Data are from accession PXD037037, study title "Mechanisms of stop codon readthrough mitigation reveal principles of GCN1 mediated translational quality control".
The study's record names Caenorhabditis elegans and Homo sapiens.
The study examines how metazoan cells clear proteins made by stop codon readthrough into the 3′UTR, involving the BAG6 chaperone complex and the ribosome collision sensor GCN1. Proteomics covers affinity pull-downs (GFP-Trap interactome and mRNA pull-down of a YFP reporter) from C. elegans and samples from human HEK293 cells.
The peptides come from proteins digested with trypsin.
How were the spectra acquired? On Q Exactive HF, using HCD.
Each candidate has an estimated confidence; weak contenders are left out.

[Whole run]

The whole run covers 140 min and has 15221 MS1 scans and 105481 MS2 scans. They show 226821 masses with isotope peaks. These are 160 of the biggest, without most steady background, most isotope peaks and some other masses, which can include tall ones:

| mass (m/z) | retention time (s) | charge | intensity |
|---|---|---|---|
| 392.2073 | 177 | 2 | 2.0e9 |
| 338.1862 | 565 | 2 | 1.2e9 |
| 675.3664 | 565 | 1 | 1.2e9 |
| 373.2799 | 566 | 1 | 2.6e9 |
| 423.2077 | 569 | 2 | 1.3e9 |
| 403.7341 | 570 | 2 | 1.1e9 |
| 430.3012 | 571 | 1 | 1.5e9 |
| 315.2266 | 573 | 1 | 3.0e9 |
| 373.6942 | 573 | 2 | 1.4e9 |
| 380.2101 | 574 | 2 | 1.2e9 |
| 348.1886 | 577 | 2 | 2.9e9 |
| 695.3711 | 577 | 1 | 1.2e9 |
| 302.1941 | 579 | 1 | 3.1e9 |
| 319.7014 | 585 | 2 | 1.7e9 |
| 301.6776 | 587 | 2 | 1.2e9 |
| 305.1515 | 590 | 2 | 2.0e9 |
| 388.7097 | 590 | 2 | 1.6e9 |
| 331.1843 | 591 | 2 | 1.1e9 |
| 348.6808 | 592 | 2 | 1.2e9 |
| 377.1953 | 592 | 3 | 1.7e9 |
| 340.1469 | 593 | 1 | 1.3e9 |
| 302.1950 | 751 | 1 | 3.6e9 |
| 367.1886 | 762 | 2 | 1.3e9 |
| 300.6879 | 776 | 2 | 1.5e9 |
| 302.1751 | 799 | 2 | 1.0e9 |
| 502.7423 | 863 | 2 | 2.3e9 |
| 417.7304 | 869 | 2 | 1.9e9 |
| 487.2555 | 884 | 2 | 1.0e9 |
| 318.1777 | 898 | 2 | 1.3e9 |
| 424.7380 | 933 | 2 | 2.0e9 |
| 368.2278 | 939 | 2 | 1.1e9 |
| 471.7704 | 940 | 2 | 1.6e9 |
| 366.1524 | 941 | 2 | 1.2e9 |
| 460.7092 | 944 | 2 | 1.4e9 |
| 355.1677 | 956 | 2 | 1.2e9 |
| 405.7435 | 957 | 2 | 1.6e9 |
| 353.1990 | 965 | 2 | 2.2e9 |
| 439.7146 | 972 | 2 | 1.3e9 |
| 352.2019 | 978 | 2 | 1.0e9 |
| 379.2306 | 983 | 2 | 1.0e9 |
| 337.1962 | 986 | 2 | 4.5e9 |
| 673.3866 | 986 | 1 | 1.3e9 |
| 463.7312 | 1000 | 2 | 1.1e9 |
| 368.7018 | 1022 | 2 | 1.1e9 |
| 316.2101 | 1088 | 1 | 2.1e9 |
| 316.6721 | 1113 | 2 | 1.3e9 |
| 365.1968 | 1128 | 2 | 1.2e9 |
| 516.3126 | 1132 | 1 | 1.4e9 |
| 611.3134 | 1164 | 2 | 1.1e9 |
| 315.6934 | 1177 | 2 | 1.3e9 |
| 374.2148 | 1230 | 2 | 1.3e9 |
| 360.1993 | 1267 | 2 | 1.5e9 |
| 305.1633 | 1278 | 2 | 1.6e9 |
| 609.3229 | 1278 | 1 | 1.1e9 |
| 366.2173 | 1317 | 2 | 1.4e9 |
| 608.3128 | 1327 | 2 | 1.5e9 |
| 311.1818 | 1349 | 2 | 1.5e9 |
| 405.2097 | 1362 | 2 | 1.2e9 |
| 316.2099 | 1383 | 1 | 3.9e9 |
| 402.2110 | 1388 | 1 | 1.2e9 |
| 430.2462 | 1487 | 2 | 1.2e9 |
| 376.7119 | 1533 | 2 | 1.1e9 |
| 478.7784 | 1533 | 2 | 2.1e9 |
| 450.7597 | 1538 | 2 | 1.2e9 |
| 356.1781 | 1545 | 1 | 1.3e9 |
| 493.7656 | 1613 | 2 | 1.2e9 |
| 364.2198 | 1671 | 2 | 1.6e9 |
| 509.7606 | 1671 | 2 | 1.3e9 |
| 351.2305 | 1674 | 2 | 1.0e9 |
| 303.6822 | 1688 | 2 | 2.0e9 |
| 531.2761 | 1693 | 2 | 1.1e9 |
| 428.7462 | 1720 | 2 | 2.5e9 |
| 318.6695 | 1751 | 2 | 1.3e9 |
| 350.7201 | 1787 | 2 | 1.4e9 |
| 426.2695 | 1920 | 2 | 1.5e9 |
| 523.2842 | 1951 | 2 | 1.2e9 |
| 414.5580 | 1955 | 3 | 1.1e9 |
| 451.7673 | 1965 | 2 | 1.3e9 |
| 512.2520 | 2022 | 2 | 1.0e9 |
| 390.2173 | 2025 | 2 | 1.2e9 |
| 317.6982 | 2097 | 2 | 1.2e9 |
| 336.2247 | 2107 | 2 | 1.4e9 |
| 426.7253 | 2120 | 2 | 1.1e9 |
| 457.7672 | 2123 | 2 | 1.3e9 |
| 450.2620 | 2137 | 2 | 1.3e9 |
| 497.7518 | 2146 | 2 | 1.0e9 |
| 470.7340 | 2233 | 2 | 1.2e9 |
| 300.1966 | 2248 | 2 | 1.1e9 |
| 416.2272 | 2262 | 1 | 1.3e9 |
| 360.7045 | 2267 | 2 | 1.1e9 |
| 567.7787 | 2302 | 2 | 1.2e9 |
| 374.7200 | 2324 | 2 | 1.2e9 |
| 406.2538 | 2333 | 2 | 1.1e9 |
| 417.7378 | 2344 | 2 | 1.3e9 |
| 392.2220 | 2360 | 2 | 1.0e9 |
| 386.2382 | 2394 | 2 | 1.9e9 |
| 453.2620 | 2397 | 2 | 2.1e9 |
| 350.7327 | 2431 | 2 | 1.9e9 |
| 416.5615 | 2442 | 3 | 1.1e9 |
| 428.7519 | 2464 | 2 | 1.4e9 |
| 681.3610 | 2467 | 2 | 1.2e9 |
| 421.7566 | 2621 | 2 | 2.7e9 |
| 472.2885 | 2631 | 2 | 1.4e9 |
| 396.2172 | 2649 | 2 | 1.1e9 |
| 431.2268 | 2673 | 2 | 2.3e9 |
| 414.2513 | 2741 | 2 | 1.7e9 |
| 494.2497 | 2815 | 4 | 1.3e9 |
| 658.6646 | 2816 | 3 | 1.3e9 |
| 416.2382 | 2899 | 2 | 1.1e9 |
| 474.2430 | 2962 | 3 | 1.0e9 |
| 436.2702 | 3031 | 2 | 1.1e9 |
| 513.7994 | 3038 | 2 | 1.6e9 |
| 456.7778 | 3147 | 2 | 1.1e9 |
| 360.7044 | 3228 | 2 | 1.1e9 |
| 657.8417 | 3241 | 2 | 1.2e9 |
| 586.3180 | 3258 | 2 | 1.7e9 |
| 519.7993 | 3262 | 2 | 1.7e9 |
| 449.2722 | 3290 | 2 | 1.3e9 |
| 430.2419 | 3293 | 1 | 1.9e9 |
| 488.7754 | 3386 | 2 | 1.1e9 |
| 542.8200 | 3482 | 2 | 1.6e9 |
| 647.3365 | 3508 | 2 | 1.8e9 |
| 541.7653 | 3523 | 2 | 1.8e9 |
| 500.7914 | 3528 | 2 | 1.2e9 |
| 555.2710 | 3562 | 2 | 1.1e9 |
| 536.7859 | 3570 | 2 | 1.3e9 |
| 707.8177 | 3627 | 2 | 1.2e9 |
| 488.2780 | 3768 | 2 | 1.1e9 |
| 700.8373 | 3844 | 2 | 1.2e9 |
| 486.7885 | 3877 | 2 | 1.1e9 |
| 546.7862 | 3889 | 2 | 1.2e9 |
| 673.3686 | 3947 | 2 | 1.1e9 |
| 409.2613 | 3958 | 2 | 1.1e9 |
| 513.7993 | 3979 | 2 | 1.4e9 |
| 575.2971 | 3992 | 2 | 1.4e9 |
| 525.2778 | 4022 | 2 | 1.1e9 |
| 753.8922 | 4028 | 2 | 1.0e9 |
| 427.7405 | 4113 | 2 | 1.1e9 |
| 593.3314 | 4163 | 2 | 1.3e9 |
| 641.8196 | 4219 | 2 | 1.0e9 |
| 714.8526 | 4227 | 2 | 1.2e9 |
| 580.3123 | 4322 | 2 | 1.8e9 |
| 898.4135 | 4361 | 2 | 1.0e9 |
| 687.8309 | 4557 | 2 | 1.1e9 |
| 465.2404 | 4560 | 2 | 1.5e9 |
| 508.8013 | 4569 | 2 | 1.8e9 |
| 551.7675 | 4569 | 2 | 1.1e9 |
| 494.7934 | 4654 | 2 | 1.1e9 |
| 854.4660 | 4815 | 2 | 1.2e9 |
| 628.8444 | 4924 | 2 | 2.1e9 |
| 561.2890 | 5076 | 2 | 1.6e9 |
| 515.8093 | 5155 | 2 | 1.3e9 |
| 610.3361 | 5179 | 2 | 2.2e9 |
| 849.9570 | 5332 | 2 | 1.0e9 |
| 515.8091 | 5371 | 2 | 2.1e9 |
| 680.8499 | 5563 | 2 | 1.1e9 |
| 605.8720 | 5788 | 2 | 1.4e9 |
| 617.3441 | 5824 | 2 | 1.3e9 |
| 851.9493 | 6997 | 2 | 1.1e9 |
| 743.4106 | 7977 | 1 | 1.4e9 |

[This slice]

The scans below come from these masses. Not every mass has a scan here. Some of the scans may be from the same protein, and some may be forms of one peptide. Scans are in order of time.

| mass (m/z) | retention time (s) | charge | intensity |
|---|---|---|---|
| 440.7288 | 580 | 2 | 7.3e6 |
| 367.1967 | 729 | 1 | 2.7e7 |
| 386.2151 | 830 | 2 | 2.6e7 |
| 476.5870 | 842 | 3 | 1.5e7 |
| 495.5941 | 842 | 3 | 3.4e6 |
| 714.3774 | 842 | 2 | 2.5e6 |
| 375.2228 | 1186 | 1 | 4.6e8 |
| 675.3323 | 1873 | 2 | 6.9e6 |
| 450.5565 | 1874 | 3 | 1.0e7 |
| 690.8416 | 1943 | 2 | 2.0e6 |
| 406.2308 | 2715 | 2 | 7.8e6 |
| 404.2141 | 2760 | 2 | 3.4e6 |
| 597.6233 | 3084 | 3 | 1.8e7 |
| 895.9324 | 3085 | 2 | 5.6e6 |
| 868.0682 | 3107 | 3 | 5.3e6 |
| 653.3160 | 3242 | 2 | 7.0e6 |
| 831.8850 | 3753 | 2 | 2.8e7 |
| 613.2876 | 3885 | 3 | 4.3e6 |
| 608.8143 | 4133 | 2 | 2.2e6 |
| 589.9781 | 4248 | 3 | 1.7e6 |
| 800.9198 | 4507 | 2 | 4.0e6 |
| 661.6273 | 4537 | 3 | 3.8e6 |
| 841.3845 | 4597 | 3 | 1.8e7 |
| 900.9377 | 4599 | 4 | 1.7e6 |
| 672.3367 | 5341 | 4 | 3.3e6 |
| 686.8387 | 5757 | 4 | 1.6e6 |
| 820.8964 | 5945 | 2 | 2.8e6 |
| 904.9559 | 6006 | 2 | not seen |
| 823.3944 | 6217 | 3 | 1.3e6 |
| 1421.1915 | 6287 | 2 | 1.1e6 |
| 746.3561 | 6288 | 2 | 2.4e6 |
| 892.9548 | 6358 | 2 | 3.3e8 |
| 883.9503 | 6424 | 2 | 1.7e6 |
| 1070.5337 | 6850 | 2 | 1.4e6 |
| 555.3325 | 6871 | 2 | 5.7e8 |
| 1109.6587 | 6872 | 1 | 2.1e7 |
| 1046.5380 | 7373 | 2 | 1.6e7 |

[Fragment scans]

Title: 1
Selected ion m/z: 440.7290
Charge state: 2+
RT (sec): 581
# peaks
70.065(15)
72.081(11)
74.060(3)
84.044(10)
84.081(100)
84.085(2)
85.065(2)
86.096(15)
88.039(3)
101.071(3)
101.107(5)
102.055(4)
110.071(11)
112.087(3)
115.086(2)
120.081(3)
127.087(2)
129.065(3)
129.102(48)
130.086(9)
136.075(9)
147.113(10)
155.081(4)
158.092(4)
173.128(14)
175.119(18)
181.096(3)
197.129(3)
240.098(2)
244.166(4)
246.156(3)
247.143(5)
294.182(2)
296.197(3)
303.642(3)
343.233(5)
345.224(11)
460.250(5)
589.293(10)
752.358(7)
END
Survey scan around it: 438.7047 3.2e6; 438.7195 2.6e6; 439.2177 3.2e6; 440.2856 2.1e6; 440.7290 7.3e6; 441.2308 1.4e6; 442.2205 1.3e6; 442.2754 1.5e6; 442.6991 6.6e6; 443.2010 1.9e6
Candidate: KYEDAVR
Match confidence: 99%
Fragment assignments: imm K-NH3 (84.081); y1 (175.119); y3 (345.224); imm V (72.081); y5 (589.293); imm E-H2O (84.044); imm Y (136.075); y6 (752.358); y4 (460.250); a1 (101.107); y1-NH3 (158.092); imm E (102.055); imm R-NH3 (112.087); imm D (88.039)

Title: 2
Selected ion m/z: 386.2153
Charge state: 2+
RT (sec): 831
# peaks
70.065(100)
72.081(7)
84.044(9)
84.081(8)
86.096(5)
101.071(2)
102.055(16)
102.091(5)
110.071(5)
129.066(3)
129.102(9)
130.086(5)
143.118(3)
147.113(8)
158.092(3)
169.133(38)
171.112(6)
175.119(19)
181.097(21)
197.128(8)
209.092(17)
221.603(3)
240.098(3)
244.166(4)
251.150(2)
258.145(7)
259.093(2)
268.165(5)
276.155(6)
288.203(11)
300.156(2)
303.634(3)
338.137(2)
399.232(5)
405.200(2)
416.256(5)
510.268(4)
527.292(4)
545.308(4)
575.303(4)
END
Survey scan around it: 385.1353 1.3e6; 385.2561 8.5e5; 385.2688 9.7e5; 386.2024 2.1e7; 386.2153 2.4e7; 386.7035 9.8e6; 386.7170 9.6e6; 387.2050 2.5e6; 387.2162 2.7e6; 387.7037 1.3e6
Candidate: PVAVEEK
Match confidence: 95%
Fragment assignments: imm P (70.065); a2 (169.133); imm E (102.055); y1-H2O (129.102); imm E-H2O (84.044); imm K-NH3 (84.081); y1 (147.113); b2 (197.128); y2-H2O (258.145); imm V (72.081); y2 (276.155); internal-VA (171.112); y1-NH3 (130.086); b3 (268.165); y5 (575.303); internal-VA-CO (143.118); y3 (405.200); internal-AVE (300.156); internal-EE (259.093)

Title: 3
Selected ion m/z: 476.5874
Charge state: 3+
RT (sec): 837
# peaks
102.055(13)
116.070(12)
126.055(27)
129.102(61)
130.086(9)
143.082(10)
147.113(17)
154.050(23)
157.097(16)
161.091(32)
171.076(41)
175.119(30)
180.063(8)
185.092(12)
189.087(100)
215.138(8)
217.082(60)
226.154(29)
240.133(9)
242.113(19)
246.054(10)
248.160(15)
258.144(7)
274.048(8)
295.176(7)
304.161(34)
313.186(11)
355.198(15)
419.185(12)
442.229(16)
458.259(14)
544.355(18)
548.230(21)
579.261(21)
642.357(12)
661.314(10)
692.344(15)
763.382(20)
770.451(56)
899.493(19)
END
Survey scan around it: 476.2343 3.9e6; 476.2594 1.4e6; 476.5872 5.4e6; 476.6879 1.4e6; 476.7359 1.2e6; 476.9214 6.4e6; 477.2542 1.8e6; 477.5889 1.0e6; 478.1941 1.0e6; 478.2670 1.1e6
Candidate: SESPKEPEQLRK
Match confidence: 90%
Fragment assignments: a2 (189.087); y1-H2O (129.102); b2 (217.082); y6 (770.451); y7 (899.493); y4 (544.355); y1 (147.113); internal-ESPK (442.229); internal-PKE (355.198); imm E (102.055); internal-SPK (313.186); y1-NH3 (130.086); internal-SPK-H2O (295.176)

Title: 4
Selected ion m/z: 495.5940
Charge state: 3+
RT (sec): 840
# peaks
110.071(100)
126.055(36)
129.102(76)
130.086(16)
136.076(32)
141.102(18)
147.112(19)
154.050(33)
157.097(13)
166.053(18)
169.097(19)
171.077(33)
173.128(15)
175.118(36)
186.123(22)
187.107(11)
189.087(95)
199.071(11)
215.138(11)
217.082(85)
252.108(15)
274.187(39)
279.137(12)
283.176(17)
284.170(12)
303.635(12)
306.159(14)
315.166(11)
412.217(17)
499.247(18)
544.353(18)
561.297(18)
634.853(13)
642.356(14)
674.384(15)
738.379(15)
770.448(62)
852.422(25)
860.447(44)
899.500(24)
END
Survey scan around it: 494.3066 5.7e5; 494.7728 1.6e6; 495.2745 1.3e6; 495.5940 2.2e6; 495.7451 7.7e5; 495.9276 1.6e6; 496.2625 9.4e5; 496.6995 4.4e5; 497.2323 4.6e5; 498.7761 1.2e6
Candidate: SESPK[+57.0215]EPEQLRK
Match confidence: 40%
Fragment assignments: a2 (189.087); b2 (217.082); y1-H2O (129.102); y6 (770.448); y7 (899.500); y1 (147.112); y4 (544.353); internal-ESPK[+57.0215] (499.247); internal-PK[+57.0215]E (412.217); y1-NH3 (130.086); y10++ (634.853); b2-H2O (199.071)

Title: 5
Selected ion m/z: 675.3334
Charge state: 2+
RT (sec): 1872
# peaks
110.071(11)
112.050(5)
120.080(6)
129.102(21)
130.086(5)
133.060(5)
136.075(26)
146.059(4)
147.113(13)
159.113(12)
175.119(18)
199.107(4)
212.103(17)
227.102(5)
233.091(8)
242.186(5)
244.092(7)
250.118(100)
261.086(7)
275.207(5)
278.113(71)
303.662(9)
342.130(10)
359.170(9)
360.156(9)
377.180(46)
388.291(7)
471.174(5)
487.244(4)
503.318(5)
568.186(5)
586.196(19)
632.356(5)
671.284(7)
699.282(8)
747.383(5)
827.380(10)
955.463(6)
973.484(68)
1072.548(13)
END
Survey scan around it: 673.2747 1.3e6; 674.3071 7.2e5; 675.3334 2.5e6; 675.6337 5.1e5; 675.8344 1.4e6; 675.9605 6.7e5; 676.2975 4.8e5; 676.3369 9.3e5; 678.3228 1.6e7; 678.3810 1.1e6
Candidate: NYVPEDEDLKK
Match confidence: 99%
Fragment assignments: a2 (250.118); b2 (278.113); y8 (973.484); b3 (377.180); imm Y (136.075); y1-H2O (129.102); internal-PEDED (586.196); y1 (147.113); y9 (1072.548); internal-PED (342.130); b3-NH3 (360.156); b3-H2O (359.170); internal-PEDEDL (699.282); y3 (388.291); b2-NH3 (261.086); y8-H2O (955.463); y6 (747.383); internal-LK (242.186); internal-PE (227.102); y5 (632.356); y4 (503.318); internal-PEDE (471.174); y1-NH3 (130.086); y2 (275.207); y8++ (487.244); internal-PE-CO (199.107)

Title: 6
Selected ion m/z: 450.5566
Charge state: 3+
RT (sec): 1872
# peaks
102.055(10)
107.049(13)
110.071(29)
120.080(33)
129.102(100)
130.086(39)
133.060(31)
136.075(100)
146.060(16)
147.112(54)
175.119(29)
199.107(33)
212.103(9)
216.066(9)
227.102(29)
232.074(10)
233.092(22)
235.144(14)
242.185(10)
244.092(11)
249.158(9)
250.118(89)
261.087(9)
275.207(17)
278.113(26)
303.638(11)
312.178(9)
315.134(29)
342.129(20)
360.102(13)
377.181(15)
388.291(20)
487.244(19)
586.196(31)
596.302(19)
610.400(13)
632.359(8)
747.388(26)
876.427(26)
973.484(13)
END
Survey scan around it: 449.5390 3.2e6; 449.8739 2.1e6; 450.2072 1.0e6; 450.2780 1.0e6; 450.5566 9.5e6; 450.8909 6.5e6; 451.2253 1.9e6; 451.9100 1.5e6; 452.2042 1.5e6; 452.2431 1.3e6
The same neutral mass as scan 5, in a different charge state and at about the same time. The peaks in common include that scan's b3, y1, y2, y3, y5, y6, y8 and y8++.
Candidate: NYVPEDEDLKK
Match confidence: 99%
Fragment assignments: y1-H2O (129.102); imm Y (136.075); a2 (250.118); y1 (147.112); y1-NH3 (130.086); internal-PE-CO (199.107); internal-PEDED (586.196); internal-PE (227.102); b2 (278.113); y7 (876.427); y6 (747.388); internal-PED (342.129); y3 (388.291); y8++ (487.244); y2 (275.207); b3 (377.181); internal-DED (360.102); y8 (973.484); imm E (102.055); internal-LK (242.185); b2-NH3 (261.087); y5 (632.359)

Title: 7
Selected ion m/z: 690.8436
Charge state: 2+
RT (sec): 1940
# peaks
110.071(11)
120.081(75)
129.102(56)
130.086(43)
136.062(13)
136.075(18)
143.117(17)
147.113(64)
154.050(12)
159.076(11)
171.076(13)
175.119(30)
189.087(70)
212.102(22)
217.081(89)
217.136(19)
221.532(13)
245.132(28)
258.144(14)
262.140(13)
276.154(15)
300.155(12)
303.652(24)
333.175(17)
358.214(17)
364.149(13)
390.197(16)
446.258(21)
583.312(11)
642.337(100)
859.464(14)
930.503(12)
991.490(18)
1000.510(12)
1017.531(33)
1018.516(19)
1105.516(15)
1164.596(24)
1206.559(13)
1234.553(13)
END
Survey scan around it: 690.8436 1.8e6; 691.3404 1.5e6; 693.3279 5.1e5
Candidate: SEFSALRAENEK
Match confidence: 90%
Fragment assignments: b2 (217.081); imm F (120.081); a2 (189.087); y1 (147.113); y1-H2O (129.102); y1-NH3 (130.086); y9 (1017.531); y10 (1164.596); b9 (991.490); y3 (390.197); b10 (1105.516); y2 (276.154); y2-H2O (258.144); y7 (859.464); b3 (364.149); b11 (1234.553); y9-NH3 (1000.510); y8 (930.503); internal-SA (159.076)

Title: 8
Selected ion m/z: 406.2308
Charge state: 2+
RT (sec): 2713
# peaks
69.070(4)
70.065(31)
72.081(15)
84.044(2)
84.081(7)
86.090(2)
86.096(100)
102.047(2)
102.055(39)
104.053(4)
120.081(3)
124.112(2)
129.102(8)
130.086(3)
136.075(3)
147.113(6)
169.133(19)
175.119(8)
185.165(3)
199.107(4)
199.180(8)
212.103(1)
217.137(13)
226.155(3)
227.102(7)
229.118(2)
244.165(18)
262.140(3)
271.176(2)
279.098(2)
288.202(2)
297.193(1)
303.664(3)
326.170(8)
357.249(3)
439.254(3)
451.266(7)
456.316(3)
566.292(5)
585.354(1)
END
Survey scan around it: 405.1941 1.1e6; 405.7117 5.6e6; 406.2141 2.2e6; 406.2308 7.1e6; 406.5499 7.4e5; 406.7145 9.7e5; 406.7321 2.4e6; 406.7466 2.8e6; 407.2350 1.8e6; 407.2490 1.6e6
Candidate: PEEVIPK
Match confidence: 75%
Fragment assignments: imm L/I (86.096); imm E (102.055); imm P (70.065); y2 (244.165); imm V (72.081); y1-H2O (129.102); b2 (227.102); imm K-NH3 (84.081); y1 (147.113); a2 (199.107); internal-EVIP (439.254); y2-H2O (226.155); y1-NH3 (130.086); y4 (456.316); y3 (357.249); imm E-H2O (84.044); internal-EV (229.118); y5 (585.354)

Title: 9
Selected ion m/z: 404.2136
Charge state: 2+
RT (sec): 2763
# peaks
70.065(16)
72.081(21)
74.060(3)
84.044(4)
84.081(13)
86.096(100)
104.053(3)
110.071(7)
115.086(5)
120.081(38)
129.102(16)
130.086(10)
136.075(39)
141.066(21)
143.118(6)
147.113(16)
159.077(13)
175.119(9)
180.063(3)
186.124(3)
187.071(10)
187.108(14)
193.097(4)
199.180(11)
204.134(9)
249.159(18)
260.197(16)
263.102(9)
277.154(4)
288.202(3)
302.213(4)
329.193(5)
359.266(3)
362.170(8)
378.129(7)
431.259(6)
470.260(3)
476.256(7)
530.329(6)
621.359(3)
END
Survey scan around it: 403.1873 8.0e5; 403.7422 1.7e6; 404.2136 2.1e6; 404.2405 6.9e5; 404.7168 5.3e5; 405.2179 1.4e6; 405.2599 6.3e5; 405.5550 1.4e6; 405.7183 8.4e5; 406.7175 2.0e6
Candidate: ADDFVLK
Match confidence: 95%
Fragment assignments: imm L/I (86.096); imm F (120.081); imm V (72.081); y1 (147.113); y2 (260.197); y1-H2O (129.102); imm K-NH3 (84.081); a2 (159.077); y1-NH3 (130.086); b2 (187.071); internal-DF (263.102); internal-DFV (362.170); internal-DDF (378.129); y3 (359.266); y5 (621.359)

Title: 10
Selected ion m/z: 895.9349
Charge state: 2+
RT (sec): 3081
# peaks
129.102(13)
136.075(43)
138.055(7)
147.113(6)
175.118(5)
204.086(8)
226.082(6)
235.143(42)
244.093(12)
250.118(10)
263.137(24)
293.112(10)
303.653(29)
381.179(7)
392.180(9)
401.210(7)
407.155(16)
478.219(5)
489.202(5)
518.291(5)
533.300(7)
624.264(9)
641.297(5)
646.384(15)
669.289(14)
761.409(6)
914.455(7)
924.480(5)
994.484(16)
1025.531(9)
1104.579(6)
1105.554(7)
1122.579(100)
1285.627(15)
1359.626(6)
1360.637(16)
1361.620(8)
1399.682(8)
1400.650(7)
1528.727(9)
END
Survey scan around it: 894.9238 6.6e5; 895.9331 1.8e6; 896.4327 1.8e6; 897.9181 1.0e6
Candidate: VYENYPTYDLTERK
Match confidence: 99%
Fragment assignments: y9 (1122.579); imm Y (136.075); a2 (235.143); b2 (263.137); internal-YEN (407.155); y5 (646.384); y10 (1285.627); b5 (669.289); y1-H2O (129.102); internal-EN (244.093); internal-YE (293.112); y8 (1025.531); y12 (1528.727); b3 (392.180); y11 (1399.682); y4 (533.300); y9-NH3 (1105.554); y1 (147.113); y6 (761.409); internal-EN-H2O (226.082); y9-H2O (1104.579); b11 (1359.626); b4-NH3 (489.202); a5 (641.297); y7 (924.480)

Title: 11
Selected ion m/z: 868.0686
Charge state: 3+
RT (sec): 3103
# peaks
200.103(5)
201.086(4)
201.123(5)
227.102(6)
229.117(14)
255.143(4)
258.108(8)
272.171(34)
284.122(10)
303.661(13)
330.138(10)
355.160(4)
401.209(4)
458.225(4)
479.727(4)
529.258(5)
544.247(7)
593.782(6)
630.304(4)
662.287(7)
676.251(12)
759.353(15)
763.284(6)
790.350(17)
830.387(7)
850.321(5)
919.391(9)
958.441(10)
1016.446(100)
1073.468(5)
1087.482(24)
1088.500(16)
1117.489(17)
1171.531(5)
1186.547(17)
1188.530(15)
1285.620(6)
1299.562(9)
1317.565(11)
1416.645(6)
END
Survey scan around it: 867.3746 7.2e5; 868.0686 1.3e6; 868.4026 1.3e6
Candidate: KAEEATEAQEVVEATPEGAC[+57.0215]TEPR
Match confidence: 99%
Fragment assignments: y9 (1016.446); y2 (272.171); b10 (1087.482); y10 (1117.489); b11 (1186.547); y7 (790.350); y11 (1188.530); b7 (759.353); internal-EV (229.117); y12 (1317.565); b9 (958.441); internal-PEG (284.122); y8 (919.391); y12-H2O (1299.562); internal-QE (258.108); y5 (662.287); b8 (830.387); b10++ (544.247); b12 (1285.620); internal-PE (227.102); b11++ (593.782); y13 (1416.645); internal-AQ (200.103); b5 (529.258); internal-EV-CO (201.123); internal-AE (201.086); b4 (458.225); y2-NH3 (255.143); b6 (630.304); b9++ (479.727); internal-PEGA (355.160); y3 (401.209)

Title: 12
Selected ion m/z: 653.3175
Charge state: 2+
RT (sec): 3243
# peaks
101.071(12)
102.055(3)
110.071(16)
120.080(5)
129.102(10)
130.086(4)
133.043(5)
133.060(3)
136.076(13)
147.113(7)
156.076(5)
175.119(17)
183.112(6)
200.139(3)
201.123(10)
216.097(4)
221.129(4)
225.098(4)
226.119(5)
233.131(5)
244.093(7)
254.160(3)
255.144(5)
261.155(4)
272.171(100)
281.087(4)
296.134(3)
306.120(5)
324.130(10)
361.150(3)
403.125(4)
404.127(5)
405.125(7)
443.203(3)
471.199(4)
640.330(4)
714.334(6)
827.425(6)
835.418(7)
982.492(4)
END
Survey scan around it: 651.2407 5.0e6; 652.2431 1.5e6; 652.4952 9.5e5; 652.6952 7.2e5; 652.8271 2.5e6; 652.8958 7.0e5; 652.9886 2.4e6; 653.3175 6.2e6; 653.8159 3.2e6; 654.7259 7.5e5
Candidate: AN[+0.9840]HFFTVTDPR
Match confidence: 50%
Fragment assignments: y2 (272.171); y1 (175.119); imm H (110.071); b3 (324.130); internal-TV (201.123); internal-TV-H2O (183.112); b3-H2O (306.120); imm F (120.080); y2-NH3 (255.144); b4 (471.199); y8 (982.492); a3 (296.134); a4 (443.203); y2-H2O (254.160)

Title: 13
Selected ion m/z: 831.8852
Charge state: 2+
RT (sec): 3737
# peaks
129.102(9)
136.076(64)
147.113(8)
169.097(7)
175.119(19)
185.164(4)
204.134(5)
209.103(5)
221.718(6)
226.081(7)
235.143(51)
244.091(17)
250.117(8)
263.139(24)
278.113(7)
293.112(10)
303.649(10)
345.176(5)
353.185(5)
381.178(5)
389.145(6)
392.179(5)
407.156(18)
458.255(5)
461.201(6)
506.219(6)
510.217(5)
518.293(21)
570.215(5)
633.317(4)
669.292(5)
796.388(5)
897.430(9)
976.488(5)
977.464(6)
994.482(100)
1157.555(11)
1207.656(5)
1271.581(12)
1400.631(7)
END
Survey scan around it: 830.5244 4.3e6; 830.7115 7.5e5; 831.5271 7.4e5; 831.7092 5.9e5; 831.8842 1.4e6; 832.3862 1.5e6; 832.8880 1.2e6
Against scan 10, the neutral mass is about 128.10 Da lighter. Shared peaks include that scan's b2, b3 and b5. Shifted by that mass: scan 10's y5 to 518.293 (y4 here), y6 to 633.317 (y5 here), y7 to 796.388 (y6 here), y8 to 897.430 (y7 here), y9 to 994.482 (y8 here).
Candidate: VYENYPTYDLTER
Match confidence: 99%
Fragment assignments: y8 (994.482); imm Y (136.076); a2 (235.143); b2 (263.139); y4 (518.293); y1 (175.119); internal-YEN (407.156); internal-EN (244.091); y10 (1271.581); y9 (1157.555); internal-YE (293.112); y7 (897.430); internal-NY-CO (250.117); y11 (1400.631); internal-EN-H2O (226.081); internal-NY (278.113); y8-NH3 (977.464); b4 (506.219); internal-YEN-H2O (389.145); b3 (392.179); internal-YENY (570.215); b5 (669.292); y6 (796.388); y8-H2O (976.488); y5 (633.317)

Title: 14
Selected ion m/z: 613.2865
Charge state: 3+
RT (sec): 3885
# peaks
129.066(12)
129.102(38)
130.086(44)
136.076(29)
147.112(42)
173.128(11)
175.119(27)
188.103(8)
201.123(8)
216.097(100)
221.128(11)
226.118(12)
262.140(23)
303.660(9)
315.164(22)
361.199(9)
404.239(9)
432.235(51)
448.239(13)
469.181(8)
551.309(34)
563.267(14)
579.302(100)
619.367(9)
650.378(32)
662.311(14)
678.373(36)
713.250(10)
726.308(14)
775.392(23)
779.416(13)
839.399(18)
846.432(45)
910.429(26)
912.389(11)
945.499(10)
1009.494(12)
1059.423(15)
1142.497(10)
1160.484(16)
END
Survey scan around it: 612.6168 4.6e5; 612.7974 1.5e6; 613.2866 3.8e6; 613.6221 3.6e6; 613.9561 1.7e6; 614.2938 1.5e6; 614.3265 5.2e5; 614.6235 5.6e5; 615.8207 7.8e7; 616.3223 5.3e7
Candidate: RGFAFVTFD[-18.0106]DHDSVDK
Match confidence: 45%
Alternative assignments: RGFAFVTFDD[-18.0106]HDSVDK [45%]
Too few site-determining ions to place the modification firmly.
Fragment assignments, taking the likeliest candidate: b5 (579.302); b4 (432.235); y1-NH3 (130.086); y1 (147.112); y1-H2O (129.102); b6 (678.373); a5 (551.309); a6 (650.378); y2 (262.140); y10 (1160.484); y9 (1059.423); y5 (563.267); b7 (779.416); y4 (448.239); internal-VT-CO (173.128); a4 (404.239); b3 (361.199); internal-VT (201.123)

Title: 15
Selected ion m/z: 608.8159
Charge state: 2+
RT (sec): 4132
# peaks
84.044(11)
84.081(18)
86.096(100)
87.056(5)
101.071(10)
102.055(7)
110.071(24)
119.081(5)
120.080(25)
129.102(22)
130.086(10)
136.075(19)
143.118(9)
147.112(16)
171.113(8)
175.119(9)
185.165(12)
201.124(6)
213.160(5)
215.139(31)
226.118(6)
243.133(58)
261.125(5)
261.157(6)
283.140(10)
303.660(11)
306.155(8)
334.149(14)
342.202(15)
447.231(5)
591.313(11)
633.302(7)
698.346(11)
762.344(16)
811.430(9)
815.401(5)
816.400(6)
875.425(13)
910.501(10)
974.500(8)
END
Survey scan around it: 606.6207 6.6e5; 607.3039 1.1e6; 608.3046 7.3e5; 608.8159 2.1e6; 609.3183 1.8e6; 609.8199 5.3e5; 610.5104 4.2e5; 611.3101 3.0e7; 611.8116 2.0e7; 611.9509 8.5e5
Candidate: IEVIEIM[+15.9949]TD[-18.0106]R
Match confidence: 70%
Alternative assignments: IEVIEIM[+15.9949]T[-18.0106]DR [20%]
Too few site-determining ions to place the modification firmly.
Fragment assignments, taking the likeliest candidate: imm L/I (86.096); b2 (243.133); a2 (215.139); y6 (762.344); b3 (342.202); y7 (875.425); internal-VI-CO (185.165); y6-CH4SO (698.346); imm E-H2O (84.044); y8-CH4SO (910.501); y7-CH4SO (811.430); y1 (175.119); y8 (974.500); y5 (633.302); imm E (102.055); internal-VI (213.160); internal-IM[+15.9949] (261.125)

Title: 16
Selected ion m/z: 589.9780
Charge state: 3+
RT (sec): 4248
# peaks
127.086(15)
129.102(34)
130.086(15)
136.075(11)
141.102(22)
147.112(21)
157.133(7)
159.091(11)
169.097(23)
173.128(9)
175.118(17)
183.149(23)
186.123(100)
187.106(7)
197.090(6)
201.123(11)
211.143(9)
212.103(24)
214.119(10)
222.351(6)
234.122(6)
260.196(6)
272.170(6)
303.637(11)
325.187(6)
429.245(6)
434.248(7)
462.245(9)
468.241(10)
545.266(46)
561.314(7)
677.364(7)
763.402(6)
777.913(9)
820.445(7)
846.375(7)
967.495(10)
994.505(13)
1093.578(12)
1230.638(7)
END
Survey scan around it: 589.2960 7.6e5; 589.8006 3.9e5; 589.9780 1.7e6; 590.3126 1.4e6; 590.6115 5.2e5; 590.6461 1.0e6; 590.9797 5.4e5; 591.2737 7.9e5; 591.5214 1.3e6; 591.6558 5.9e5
Candidate: NVPNLHVMK[+58.0055]AMQSLK
Match confidence: 75%
Fragment assignments: a2 (186.123); y1-H2O (129.102); y1 (147.112); y1-NH3 (130.086); y8 (994.505); y9 (1093.578); b2 (214.119); internal-PNLH (462.245); y13++ (777.913); y6 (677.364); internal-PNLHV (561.314); y10 (1230.638); y2 (260.196); b2-NH3 (197.090); internal-PNL (325.187)

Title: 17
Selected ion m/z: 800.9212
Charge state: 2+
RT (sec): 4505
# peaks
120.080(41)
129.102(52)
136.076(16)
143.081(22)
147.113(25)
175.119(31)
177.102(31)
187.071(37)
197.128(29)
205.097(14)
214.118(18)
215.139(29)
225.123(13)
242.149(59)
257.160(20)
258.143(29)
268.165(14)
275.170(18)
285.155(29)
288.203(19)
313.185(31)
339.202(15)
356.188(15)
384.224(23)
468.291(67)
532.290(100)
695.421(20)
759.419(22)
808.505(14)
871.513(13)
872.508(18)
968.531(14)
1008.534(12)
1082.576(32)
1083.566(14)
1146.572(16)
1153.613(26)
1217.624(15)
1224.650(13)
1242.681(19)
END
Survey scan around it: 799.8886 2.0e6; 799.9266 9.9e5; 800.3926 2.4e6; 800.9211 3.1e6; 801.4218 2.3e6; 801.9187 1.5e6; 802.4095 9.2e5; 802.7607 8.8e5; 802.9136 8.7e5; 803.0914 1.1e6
Candidate: AAVAAANC[+57.0215]INIPLM[+15.9949]R
Match confidence: 99%
Fragment assignments: y4 (532.290); y4-CH4SO (468.291); b3 (242.149); y9-CH4SO (1082.576); y1 (175.119); b4 (313.185); y10-CH4SO (1153.613); b5 (384.224); y6 (759.419); b2 (143.081); y6-CH4SO (695.421); internal-AAA (214.118); y7 (872.508); y9 (1146.572); y10 (1217.624); y8-CH4SO (968.531); y7-CH4SO (808.505); y11-CH4SO (1224.650)

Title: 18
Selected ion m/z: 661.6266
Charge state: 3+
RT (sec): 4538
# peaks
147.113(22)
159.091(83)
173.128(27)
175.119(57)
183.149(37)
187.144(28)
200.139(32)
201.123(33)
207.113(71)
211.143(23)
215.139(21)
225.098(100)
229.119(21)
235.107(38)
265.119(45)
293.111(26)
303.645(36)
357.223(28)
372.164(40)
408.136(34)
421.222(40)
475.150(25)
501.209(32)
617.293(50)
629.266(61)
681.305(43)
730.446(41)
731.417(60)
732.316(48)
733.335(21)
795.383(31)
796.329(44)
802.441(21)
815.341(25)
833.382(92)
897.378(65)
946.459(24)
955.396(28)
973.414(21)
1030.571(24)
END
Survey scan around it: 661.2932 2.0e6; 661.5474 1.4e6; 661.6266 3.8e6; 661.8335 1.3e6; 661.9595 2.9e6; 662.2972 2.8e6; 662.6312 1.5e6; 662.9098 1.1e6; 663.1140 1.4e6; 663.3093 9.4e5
Candidate: not identified

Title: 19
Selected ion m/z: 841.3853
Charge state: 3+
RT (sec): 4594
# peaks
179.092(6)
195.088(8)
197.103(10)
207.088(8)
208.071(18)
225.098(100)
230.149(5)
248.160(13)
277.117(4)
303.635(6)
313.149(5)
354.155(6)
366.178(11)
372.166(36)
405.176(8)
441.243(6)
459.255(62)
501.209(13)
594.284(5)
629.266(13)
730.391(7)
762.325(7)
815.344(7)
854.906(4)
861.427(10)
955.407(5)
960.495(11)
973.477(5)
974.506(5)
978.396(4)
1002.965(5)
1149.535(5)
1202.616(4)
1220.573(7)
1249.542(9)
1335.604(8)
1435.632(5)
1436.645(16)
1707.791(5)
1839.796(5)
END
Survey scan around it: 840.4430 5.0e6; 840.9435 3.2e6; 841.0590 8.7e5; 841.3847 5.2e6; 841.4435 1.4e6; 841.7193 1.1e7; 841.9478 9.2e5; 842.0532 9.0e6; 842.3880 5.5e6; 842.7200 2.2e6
Candidate: unknown

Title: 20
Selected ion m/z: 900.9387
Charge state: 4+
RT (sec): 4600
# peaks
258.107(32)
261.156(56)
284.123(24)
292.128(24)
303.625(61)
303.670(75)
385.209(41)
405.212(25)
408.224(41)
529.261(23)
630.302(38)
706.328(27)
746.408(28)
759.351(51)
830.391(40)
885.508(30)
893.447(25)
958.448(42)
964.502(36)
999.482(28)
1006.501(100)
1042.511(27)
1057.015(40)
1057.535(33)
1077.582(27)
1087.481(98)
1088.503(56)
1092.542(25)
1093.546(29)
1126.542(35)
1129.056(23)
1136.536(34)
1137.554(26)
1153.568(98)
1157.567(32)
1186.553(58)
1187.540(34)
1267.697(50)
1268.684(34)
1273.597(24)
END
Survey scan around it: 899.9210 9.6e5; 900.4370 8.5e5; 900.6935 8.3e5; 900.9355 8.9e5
Candidate: KAEEATEAQEVVEATPEGAC[+57.0215]TEPREPPGLIFNK picked at isotope +3
Match confidence: 90%
Fragment assignments: y18++ (1006.501); b10 (1087.481); b11 (1186.553); y2 (261.156); b7 (759.351); y11 (1267.697); b9 (958.448); y3 (408.224); b8 (830.391); y19++ (1057.015); b6 (630.302); internal-QE (258.107); y8 (885.508); y20++ (1092.542); y16++ (893.447); internal-PEG (284.123); b5 (529.261)

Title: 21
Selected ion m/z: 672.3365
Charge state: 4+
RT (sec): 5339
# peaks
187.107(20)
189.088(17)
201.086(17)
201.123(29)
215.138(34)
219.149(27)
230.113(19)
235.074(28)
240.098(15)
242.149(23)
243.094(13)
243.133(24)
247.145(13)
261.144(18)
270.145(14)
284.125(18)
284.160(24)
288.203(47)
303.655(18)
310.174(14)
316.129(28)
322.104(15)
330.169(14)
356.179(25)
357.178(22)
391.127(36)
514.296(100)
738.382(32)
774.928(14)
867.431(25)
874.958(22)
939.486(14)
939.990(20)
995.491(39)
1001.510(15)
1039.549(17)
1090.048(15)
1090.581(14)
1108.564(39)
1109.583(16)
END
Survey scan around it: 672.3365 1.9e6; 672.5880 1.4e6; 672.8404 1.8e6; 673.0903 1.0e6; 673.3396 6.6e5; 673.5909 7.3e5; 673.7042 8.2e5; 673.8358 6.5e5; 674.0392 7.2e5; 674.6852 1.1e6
Candidate: SSM[+15.9949]SVTSLEAELQAKIQESHPELR
Match confidence: 90%
Fragment assignments: y4 (514.296); y2 (288.203); y8 (995.491); y9 (1108.564); b4-H2O (391.127); internal-LE-CO (215.138); y6 (738.382); internal-VT (201.123); internal-SM[+15.9949] (235.074); y7 (867.431); internal-LE (243.133); internal-LQ (242.149); y15++ (874.958); internal-SV (187.107); y16++ isotope (939.990); internal-EA (201.086); y18++ (1039.549); internal-TS (189.088); b3 (322.104); y13++ (774.928); y16++ (939.486); y9-H2O (1090.581)

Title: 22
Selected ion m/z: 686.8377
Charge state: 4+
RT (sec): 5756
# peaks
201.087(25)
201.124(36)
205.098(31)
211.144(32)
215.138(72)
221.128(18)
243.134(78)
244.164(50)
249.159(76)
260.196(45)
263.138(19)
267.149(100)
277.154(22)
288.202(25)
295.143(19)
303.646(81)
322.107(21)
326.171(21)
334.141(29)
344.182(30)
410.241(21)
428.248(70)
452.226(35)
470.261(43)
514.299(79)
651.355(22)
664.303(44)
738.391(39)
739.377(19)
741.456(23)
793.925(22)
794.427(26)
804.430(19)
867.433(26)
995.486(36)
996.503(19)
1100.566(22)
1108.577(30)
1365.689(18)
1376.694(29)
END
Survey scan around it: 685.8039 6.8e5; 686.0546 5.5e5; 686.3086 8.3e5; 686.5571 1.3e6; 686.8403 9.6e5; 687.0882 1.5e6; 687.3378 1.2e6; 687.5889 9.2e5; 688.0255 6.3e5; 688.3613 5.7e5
Candidate: SSM[+15.9949]SVTSLEAELQAK[+58.0055]IQESHPELR
Match confidence: 35%
Fragment assignments: y4 (514.299); internal-K[+58.0055]IQ (428.248); y6 (738.391); y8 (995.486); y9 (1108.577); internal-M[+15.9949]SV (334.141); y7 (867.433); y2 (288.202); y5 (651.355); b3 (322.107)

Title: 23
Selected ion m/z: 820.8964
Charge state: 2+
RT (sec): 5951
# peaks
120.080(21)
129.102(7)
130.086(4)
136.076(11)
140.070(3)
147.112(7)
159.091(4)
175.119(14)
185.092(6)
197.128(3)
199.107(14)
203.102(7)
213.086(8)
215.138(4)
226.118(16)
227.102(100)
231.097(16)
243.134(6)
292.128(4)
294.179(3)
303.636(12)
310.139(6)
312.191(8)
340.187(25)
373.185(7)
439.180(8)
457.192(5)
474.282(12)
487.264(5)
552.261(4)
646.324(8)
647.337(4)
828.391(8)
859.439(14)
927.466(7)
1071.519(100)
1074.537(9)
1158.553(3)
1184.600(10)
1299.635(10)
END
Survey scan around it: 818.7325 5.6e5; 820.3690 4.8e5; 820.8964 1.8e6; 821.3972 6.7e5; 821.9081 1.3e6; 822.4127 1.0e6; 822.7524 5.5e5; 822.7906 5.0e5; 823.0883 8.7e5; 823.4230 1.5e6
Candidate: ETPEIPDNVGDWLR
Match confidence: 99%
Fragment assignments: internal-PE (227.102); y9 (1071.519); internal-PEI (340.187); b2 (231.097); y7 (859.439); y1 (175.119); internal-TP (199.107); y3 (474.282); y10 (1184.600); b2-H2O (213.086); b4-H2O (439.180); y5 (646.324); a2 (203.102); internal-EI (243.134); b3-H2O (310.139); b4 (457.192); internal-EI-CO (215.138); b5-H2O (552.261); imm W (159.091)

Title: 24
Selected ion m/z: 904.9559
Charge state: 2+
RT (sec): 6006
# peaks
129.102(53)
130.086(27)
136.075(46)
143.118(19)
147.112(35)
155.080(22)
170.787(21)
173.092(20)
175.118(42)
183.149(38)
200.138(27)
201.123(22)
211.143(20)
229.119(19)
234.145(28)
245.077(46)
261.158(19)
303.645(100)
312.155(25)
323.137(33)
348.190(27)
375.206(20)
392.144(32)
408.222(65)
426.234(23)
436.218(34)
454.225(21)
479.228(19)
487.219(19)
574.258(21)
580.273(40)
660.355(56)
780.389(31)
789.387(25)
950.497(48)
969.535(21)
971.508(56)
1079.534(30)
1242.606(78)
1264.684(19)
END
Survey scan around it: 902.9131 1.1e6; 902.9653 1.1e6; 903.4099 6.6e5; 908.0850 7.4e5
Candidate: EGGPLLYEGISLTMNSK
Match confidence: 99%
Fragment assignments: y11 (1242.606); y1-H2O (129.102); y9 (950.497); imm Y (136.075); y5 (580.273); y1 (147.112); b5-H2O (436.218); b4-H2O (323.137); y7 (780.389); y10 (1079.534); y2 (234.145); y1-NH3 (130.086); y3 (348.190); a5 (426.234); b5 (454.225); y4 (479.228)

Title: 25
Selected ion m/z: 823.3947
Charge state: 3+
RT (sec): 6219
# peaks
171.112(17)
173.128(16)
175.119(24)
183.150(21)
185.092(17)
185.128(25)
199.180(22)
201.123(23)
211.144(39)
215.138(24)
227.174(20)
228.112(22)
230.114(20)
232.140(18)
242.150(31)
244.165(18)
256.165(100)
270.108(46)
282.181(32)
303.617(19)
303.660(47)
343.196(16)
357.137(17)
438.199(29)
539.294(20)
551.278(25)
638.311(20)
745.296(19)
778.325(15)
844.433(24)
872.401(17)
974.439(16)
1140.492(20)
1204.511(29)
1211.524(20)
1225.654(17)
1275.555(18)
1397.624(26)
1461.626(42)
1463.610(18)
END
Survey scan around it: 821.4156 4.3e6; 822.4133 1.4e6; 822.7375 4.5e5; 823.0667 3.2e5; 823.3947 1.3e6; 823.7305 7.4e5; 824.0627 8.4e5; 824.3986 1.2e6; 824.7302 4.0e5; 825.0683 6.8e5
Candidate: AALLSPGDPAIWAGLM[+15.9949]AAC[+57.0215]HADDK picked at isotope +1
Match confidence: 60%
Fragment assignments: b3 (256.165); internal-PGD (270.108); y13 (1461.626); internal-PAI (282.181); internal-AGL (242.150); internal-PGDPA (438.199); y11 (1204.511); y13-CH4SO (1397.624); y6 (745.296); y12 (1275.555)

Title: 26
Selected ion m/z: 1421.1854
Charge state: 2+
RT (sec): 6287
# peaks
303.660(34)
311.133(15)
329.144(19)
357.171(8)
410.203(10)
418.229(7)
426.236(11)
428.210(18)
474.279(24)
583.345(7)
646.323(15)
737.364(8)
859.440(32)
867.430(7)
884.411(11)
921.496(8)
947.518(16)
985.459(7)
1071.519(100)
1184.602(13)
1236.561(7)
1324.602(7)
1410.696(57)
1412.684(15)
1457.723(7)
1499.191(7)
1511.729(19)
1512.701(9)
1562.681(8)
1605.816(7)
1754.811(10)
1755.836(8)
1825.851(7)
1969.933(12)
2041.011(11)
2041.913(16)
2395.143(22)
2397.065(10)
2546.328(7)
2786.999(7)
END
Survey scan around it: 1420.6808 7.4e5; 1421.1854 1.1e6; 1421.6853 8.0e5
Candidate: ASSTVPVSAAGSANETPEIPDNVGDWLR picked at isotope +1
Match confidence: 90%
Fragment assignments: y9 (1071.519); y12 (1410.696); y7 (859.440); y3 (474.279); y23 (2395.143); b4-H2O (329.144); y13 (1511.729); b5-H2O (428.210); y5 (646.323); y10 (1184.602); y18 (1969.933); internal-PVSAA (426.236); y15 (1754.811); y18++ (985.459); y16 (1825.851)

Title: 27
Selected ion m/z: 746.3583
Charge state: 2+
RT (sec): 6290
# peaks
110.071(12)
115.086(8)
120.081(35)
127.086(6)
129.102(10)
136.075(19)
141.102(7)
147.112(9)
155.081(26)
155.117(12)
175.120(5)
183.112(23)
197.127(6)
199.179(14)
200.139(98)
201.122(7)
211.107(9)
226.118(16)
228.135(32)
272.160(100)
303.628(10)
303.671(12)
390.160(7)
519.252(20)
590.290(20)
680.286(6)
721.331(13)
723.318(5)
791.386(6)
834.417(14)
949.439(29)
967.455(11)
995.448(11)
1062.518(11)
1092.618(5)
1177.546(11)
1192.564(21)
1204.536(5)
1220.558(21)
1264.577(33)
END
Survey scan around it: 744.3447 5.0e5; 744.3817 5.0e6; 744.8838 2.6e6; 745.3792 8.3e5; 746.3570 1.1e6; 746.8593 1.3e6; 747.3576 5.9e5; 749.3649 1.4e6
Candidate: no reliable match

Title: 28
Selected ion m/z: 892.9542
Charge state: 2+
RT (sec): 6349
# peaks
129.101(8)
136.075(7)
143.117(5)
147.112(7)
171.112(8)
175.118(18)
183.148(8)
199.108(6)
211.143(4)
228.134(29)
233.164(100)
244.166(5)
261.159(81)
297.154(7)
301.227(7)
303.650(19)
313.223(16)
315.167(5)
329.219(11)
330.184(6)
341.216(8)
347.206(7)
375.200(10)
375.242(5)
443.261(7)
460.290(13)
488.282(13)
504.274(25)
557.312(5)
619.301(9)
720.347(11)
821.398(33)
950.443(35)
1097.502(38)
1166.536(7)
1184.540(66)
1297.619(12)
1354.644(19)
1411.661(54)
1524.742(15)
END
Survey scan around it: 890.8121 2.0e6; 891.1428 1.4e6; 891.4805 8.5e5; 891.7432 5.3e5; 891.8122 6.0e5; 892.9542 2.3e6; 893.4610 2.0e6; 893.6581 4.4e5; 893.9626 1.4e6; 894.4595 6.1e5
Candidate: LFIGGLSFETTDESLR
Match confidence: 99%
Fragment assignments: a2 (233.164); b2 (261.159); y10 (1184.540); y13 (1411.661); y9 (1097.502); y8 (950.443); y7 (821.398); internal-IGG (228.134); y4 (504.274); y12 (1354.644); y1 (175.118); y14 (1524.742); a5 (460.290); b5 (488.282); y11 (1297.619); y6 (720.347); internal-FIGG (375.200); y5 (619.301); internal-IGGL (341.216); internal-IG (171.112); y10-H2O (1166.536); internal-GGLS (315.167); internal-IG-CO (143.117)

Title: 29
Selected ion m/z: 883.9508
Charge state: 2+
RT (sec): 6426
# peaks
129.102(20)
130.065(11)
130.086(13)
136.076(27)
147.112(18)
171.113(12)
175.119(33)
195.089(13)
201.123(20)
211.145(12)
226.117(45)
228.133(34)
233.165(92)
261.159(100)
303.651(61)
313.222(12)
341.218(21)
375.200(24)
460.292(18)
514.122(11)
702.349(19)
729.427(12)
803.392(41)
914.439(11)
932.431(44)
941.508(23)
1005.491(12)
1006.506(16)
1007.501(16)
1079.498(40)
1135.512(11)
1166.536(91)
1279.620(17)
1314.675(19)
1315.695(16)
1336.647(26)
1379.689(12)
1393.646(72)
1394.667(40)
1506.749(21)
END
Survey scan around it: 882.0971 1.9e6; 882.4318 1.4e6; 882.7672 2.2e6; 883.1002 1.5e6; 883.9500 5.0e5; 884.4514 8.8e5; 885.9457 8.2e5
Against scan 28, the neutral mass is about 18.01 Da lighter. Shared peaks include that scan's b2 and y1. Shifted by that mass: that scan's y6 to 702.349, y7 to 803.392, y8 to 932.431, y9 to 1079.498, y10 to 1166.536.
Candidate: LFIGGLSFETTD[-18.0106]ESLR
Match confidence: 55%
Alternative assignments: LFIGGLSFETT[-18.0106]DESLR [15%]; LFIGGLSFETTDE[-18.0106]SLR [10%]; LFIGGLSFETTDES[-18.0106]LR [10%]
Too few site-determining ions to place the modification firmly.
Fragment assignments, taking the likeliest candidate: b2 (261.159); a2 (233.165); y10 (1166.536); y13 (1393.646); y8 (932.431); y7 (803.392); y9 (1079.498); internal-IGG (228.133); y1 (175.119); y12 (1336.647); y14 (1506.749); internal-IGGL (341.218); internal-LS (201.123); y6 (702.349); y11 (1279.620); internal-IG (171.113); y8-H2O (914.439)

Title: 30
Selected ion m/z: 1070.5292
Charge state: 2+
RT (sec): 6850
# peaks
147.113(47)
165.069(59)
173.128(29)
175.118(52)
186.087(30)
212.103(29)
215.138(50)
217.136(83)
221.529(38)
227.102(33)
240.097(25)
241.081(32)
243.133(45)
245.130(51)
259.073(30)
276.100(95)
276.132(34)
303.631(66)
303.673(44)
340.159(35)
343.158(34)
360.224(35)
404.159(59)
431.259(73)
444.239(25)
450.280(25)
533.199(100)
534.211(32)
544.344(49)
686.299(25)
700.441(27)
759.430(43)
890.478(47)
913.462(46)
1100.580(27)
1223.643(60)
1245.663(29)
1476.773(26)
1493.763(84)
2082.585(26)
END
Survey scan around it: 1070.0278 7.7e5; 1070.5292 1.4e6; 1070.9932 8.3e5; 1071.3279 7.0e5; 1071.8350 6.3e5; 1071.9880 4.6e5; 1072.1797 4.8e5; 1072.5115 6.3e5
Candidate: M[+15.9949]QQEITFQQVMSQIANVK picked at isotope +1
Match confidence: 99%
Fragment assignments: b4 (533.199); b2 (276.100); y13 (1493.763); y4 (431.259); b3 (404.159); internal-IT (215.138); y5 (544.344); y1 (147.113); y8 (890.478); internal-EI (243.133); y7 (759.430); y3 (360.224); b3-CH4SO (340.159); internal-FQ (276.132); b2-NH3 (259.073); internal-AN (186.087); b2-CH4SO (212.103); y11 (1245.663); y10-NH3 (1100.580); y13-NH3 (1476.773)

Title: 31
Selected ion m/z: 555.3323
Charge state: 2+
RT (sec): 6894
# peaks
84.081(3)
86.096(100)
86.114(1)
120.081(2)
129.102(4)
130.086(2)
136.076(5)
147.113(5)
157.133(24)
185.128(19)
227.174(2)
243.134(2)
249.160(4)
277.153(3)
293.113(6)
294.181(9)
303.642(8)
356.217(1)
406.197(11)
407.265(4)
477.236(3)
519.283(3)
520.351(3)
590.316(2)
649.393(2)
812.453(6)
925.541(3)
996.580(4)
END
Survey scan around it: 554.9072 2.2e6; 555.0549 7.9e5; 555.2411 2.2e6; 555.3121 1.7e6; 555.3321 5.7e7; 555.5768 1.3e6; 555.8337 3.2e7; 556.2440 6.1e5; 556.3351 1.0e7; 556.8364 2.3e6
Candidate: IAIYELLFK
Match confidence: 99%
Fragment assignments: imm L/I (86.096); a2 (157.133); b2 (185.128); internal-IYE (406.197); y2 (294.181); internal-YE (293.113); y6 (812.453); y1 (147.113); imm Y (136.076); y1-H2O (129.102); y3 (407.265); y8 (996.580); y2-NH3 (277.153); y4 (520.351); y7 (925.541); internal-IYEL (519.283); internal-AIYE (477.236); imm K-NH3 (84.081); imm F (120.081); internal-EL (243.134); y5 (649.393); y1-NH3 (130.086); b5 (590.316); internal-LL (227.174); internal-ELL (356.217)

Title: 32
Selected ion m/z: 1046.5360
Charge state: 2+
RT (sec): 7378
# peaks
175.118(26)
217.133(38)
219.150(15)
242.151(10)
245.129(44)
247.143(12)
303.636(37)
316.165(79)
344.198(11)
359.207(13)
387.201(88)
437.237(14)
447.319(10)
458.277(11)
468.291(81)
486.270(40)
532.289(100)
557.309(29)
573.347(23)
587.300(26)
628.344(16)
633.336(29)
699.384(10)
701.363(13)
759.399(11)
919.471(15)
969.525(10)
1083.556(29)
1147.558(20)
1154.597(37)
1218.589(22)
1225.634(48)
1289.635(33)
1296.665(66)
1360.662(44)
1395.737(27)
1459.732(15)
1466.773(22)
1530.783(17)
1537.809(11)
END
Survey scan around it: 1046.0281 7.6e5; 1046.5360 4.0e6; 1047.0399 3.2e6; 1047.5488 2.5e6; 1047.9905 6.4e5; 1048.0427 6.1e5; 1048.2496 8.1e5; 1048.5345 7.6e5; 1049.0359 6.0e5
Candidate: FVPFAAVAAANC[+57.0215]IN[+0.9840]IPLM[+15.9949]R
Match confidence: 55%
Alternative assignments: FVPFAAVAAAN[+0.9840]C[+57.0215]INIPLM[+15.9949]R [40%]
Too few site-determining ions to place the modification firmly.
Fragment assignments, taking the likeliest candidate: y4 (532.289); internal-PFAA (387.201); y4-CH4SO (468.291); internal-PFA (316.165); y12-CH4SO (1296.665); y11-CH4SO (1225.634); y12 (1360.662); internal-PFAAV (486.270); y10-CH4SO (1154.597); y11 (1289.635); y9-CH4SO (1083.556); internal-PFAAVA (557.309); b6 (633.336); y13-CH4SO (1395.737); y1 (175.118); y14-CH4SO (1466.773); y10 (1218.589); y9 (1147.558); y14 (1530.783); y5-NH3 (628.344); a2 (219.150); y13 (1459.732); b2 (247.143); y15-CH4SO (1537.809); b3 (344.198); internal-AAV (242.151)

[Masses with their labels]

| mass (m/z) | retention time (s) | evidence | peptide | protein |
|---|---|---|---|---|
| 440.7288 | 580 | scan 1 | KYEDAVR | SKIC3 |
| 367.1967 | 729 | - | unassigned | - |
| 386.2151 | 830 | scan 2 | PVAVEEK | CCDC12 |
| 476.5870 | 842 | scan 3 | SESPKEPEQLRK | HNRNPA1 (or a close relative) |
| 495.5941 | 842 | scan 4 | SESPK[+57.0215]EPEQLRK (only a guess) | HNRNPA1 (or a close relative), if the peptide is right |
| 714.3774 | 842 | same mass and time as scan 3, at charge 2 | SESPKEPEQLRK | HNRNPA1 (or a close relative) |
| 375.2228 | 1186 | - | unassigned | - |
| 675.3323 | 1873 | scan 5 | NYVPEDEDLKK | CCDC12 |
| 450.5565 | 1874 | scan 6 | NYVPEDEDLKK | CCDC12 |
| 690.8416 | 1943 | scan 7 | SEFSALRAENEK | MCUR1 |
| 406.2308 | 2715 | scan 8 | PEEVIPK (uncertain) | P3H1, if the peptide is right |
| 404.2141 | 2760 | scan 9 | ADDFVLK | RSBN1 |
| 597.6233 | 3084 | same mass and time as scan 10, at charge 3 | VYENYPTYDLTERK | DEK |
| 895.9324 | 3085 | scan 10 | VYENYPTYDLTERK | DEK |
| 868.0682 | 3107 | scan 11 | KAEEATEAQEVVEATPEGAC[+57.0215]TEPR | SURF6 |
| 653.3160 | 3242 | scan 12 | AN[+0.9840]HFFTVTDPR (uncertain) | SFXN1, if the peptide is right |
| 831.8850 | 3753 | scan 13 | VYENYPTYDLTER | DEK |
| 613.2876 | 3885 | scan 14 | RGFAFVTFD[-18.0106]DHDSVDK (site uncertain) | HNRNPA1 (or a close relative) |
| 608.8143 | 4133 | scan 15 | IEVIEIM[+15.9949]TD[-18.0106]R (site uncertain) | HNRNPA1 (or a close relative) |
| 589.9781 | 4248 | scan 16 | NVPNLHVMK[+58.0055]AMQSLK (uncertain) | RPS10 (or a close relative), if the peptide is right |
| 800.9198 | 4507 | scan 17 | AAVAAANC[+57.0215]INIPLM[+15.9949]R | SFXN1 (or a close relative) |
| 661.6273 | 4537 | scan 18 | unassigned | - |
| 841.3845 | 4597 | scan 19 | unassigned | - |
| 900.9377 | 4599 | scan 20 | KAEEATEAQEVVEATPEGAC[+57.0215]TEPREPPGLIFNK picked at isotope +3 | SURF6 |
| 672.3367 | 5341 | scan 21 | SSM[+15.9949]SVTSLEAELQAKIQESHPELR | SFXN1 |
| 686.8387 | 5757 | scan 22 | SSM[+15.9949]SVTSLEAELQAK[+58.0055]IQESHPELR (only a guess) | SFXN1, if the peptide is right |
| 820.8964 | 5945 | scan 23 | ETPEIPDNVGDWLR | TOMM6 |
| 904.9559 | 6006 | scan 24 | EGGPLLYEGISLTMNSK | P3H1 |
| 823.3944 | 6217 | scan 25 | AALLSPGDPAIWAGLM[+15.9949]AAC[+57.0215]HADDK picked at isotope +1 (uncertain) | SKIC3, if the peptide is right |
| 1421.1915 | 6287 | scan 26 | ASSTVPVSAAGSANETPEIPDNVGDWLR picked at isotope +1 | TOMM6 |
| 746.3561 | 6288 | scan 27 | unassigned | - |
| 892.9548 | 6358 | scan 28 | LFIGGLSFETTDESLR | HNRNPA1 (or a close relative) |
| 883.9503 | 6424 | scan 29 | LFIGGLSFETTD[-18.0106]ESLR (site uncertain) | HNRNPA1 (or a close relative) |
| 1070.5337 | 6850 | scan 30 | M[+15.9949]QQEITFQQVMSQIANVK picked at isotope +1 | MCUR1 |
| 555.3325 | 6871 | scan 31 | IAIYELLFK | RPS10 |
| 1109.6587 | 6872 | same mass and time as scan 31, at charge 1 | IAIYELLFK | RPS10 |
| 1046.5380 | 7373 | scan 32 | FVPFAAVAAANC[+57.0215]IN[+0.9840]IPLM[+15.9949]R (site uncertain) | SFXN1 (or a close relative) |

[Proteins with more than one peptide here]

- Scans 2, 5 and 6: 2 peptides of Coiled-coil domain-containing protein 12 (CCDC12, Q8WUD4, Homo sapiens). These scans cover residues 61-71 and 79-85 of its 166 residues.
- Scans 3, 14, 15, 28 and 29: 4 peptides of Heterogeneous nuclear ribonucleoprotein A1 (HNRNPA1, P09651, Homo sapiens). These scans cover residues 4-31, 131-140 and 146-161 of its 372 residues. Each could also come from a close relative. Scan 4 may belong here too.
- Scans 7 and 30: 2 peptides of Mitochondrial calcium uniporter regulator 1 (MCUR1, Q96AQ8, Homo sapiens). These scans cover residues 211-228 and 237-248 of its 359 residues.
- Scans 10 and 13: 2 peptides of Protein DEK (DEK, P35659, Homo sapiens). These scans cover residues 350-363 of its 375 residues.
- Scans 11 and 20: 2 peptides of Surfeit locus protein 6 (SURF6, O75683, Homo sapiens). These scans cover residues 170-202 of its 361 residues.
- Scans 17, 21 and 32: 3 peptides of Sideroflexin-1 (SFXN1, Q9H9B4, Homo sapiens). These scans cover residues 179-197 and 291-314 of its 322 residues. 2 of the peptides could also come from a close relative. Scans 12 and 22 may belong here too.
- Scans 23 and 26: 2 peptides of Mitochondrial import receptor subunit TOM6 homolog (TOMM6, Q96B49, Homo sapiens). These scans cover residues 2-29 of its 74 residues.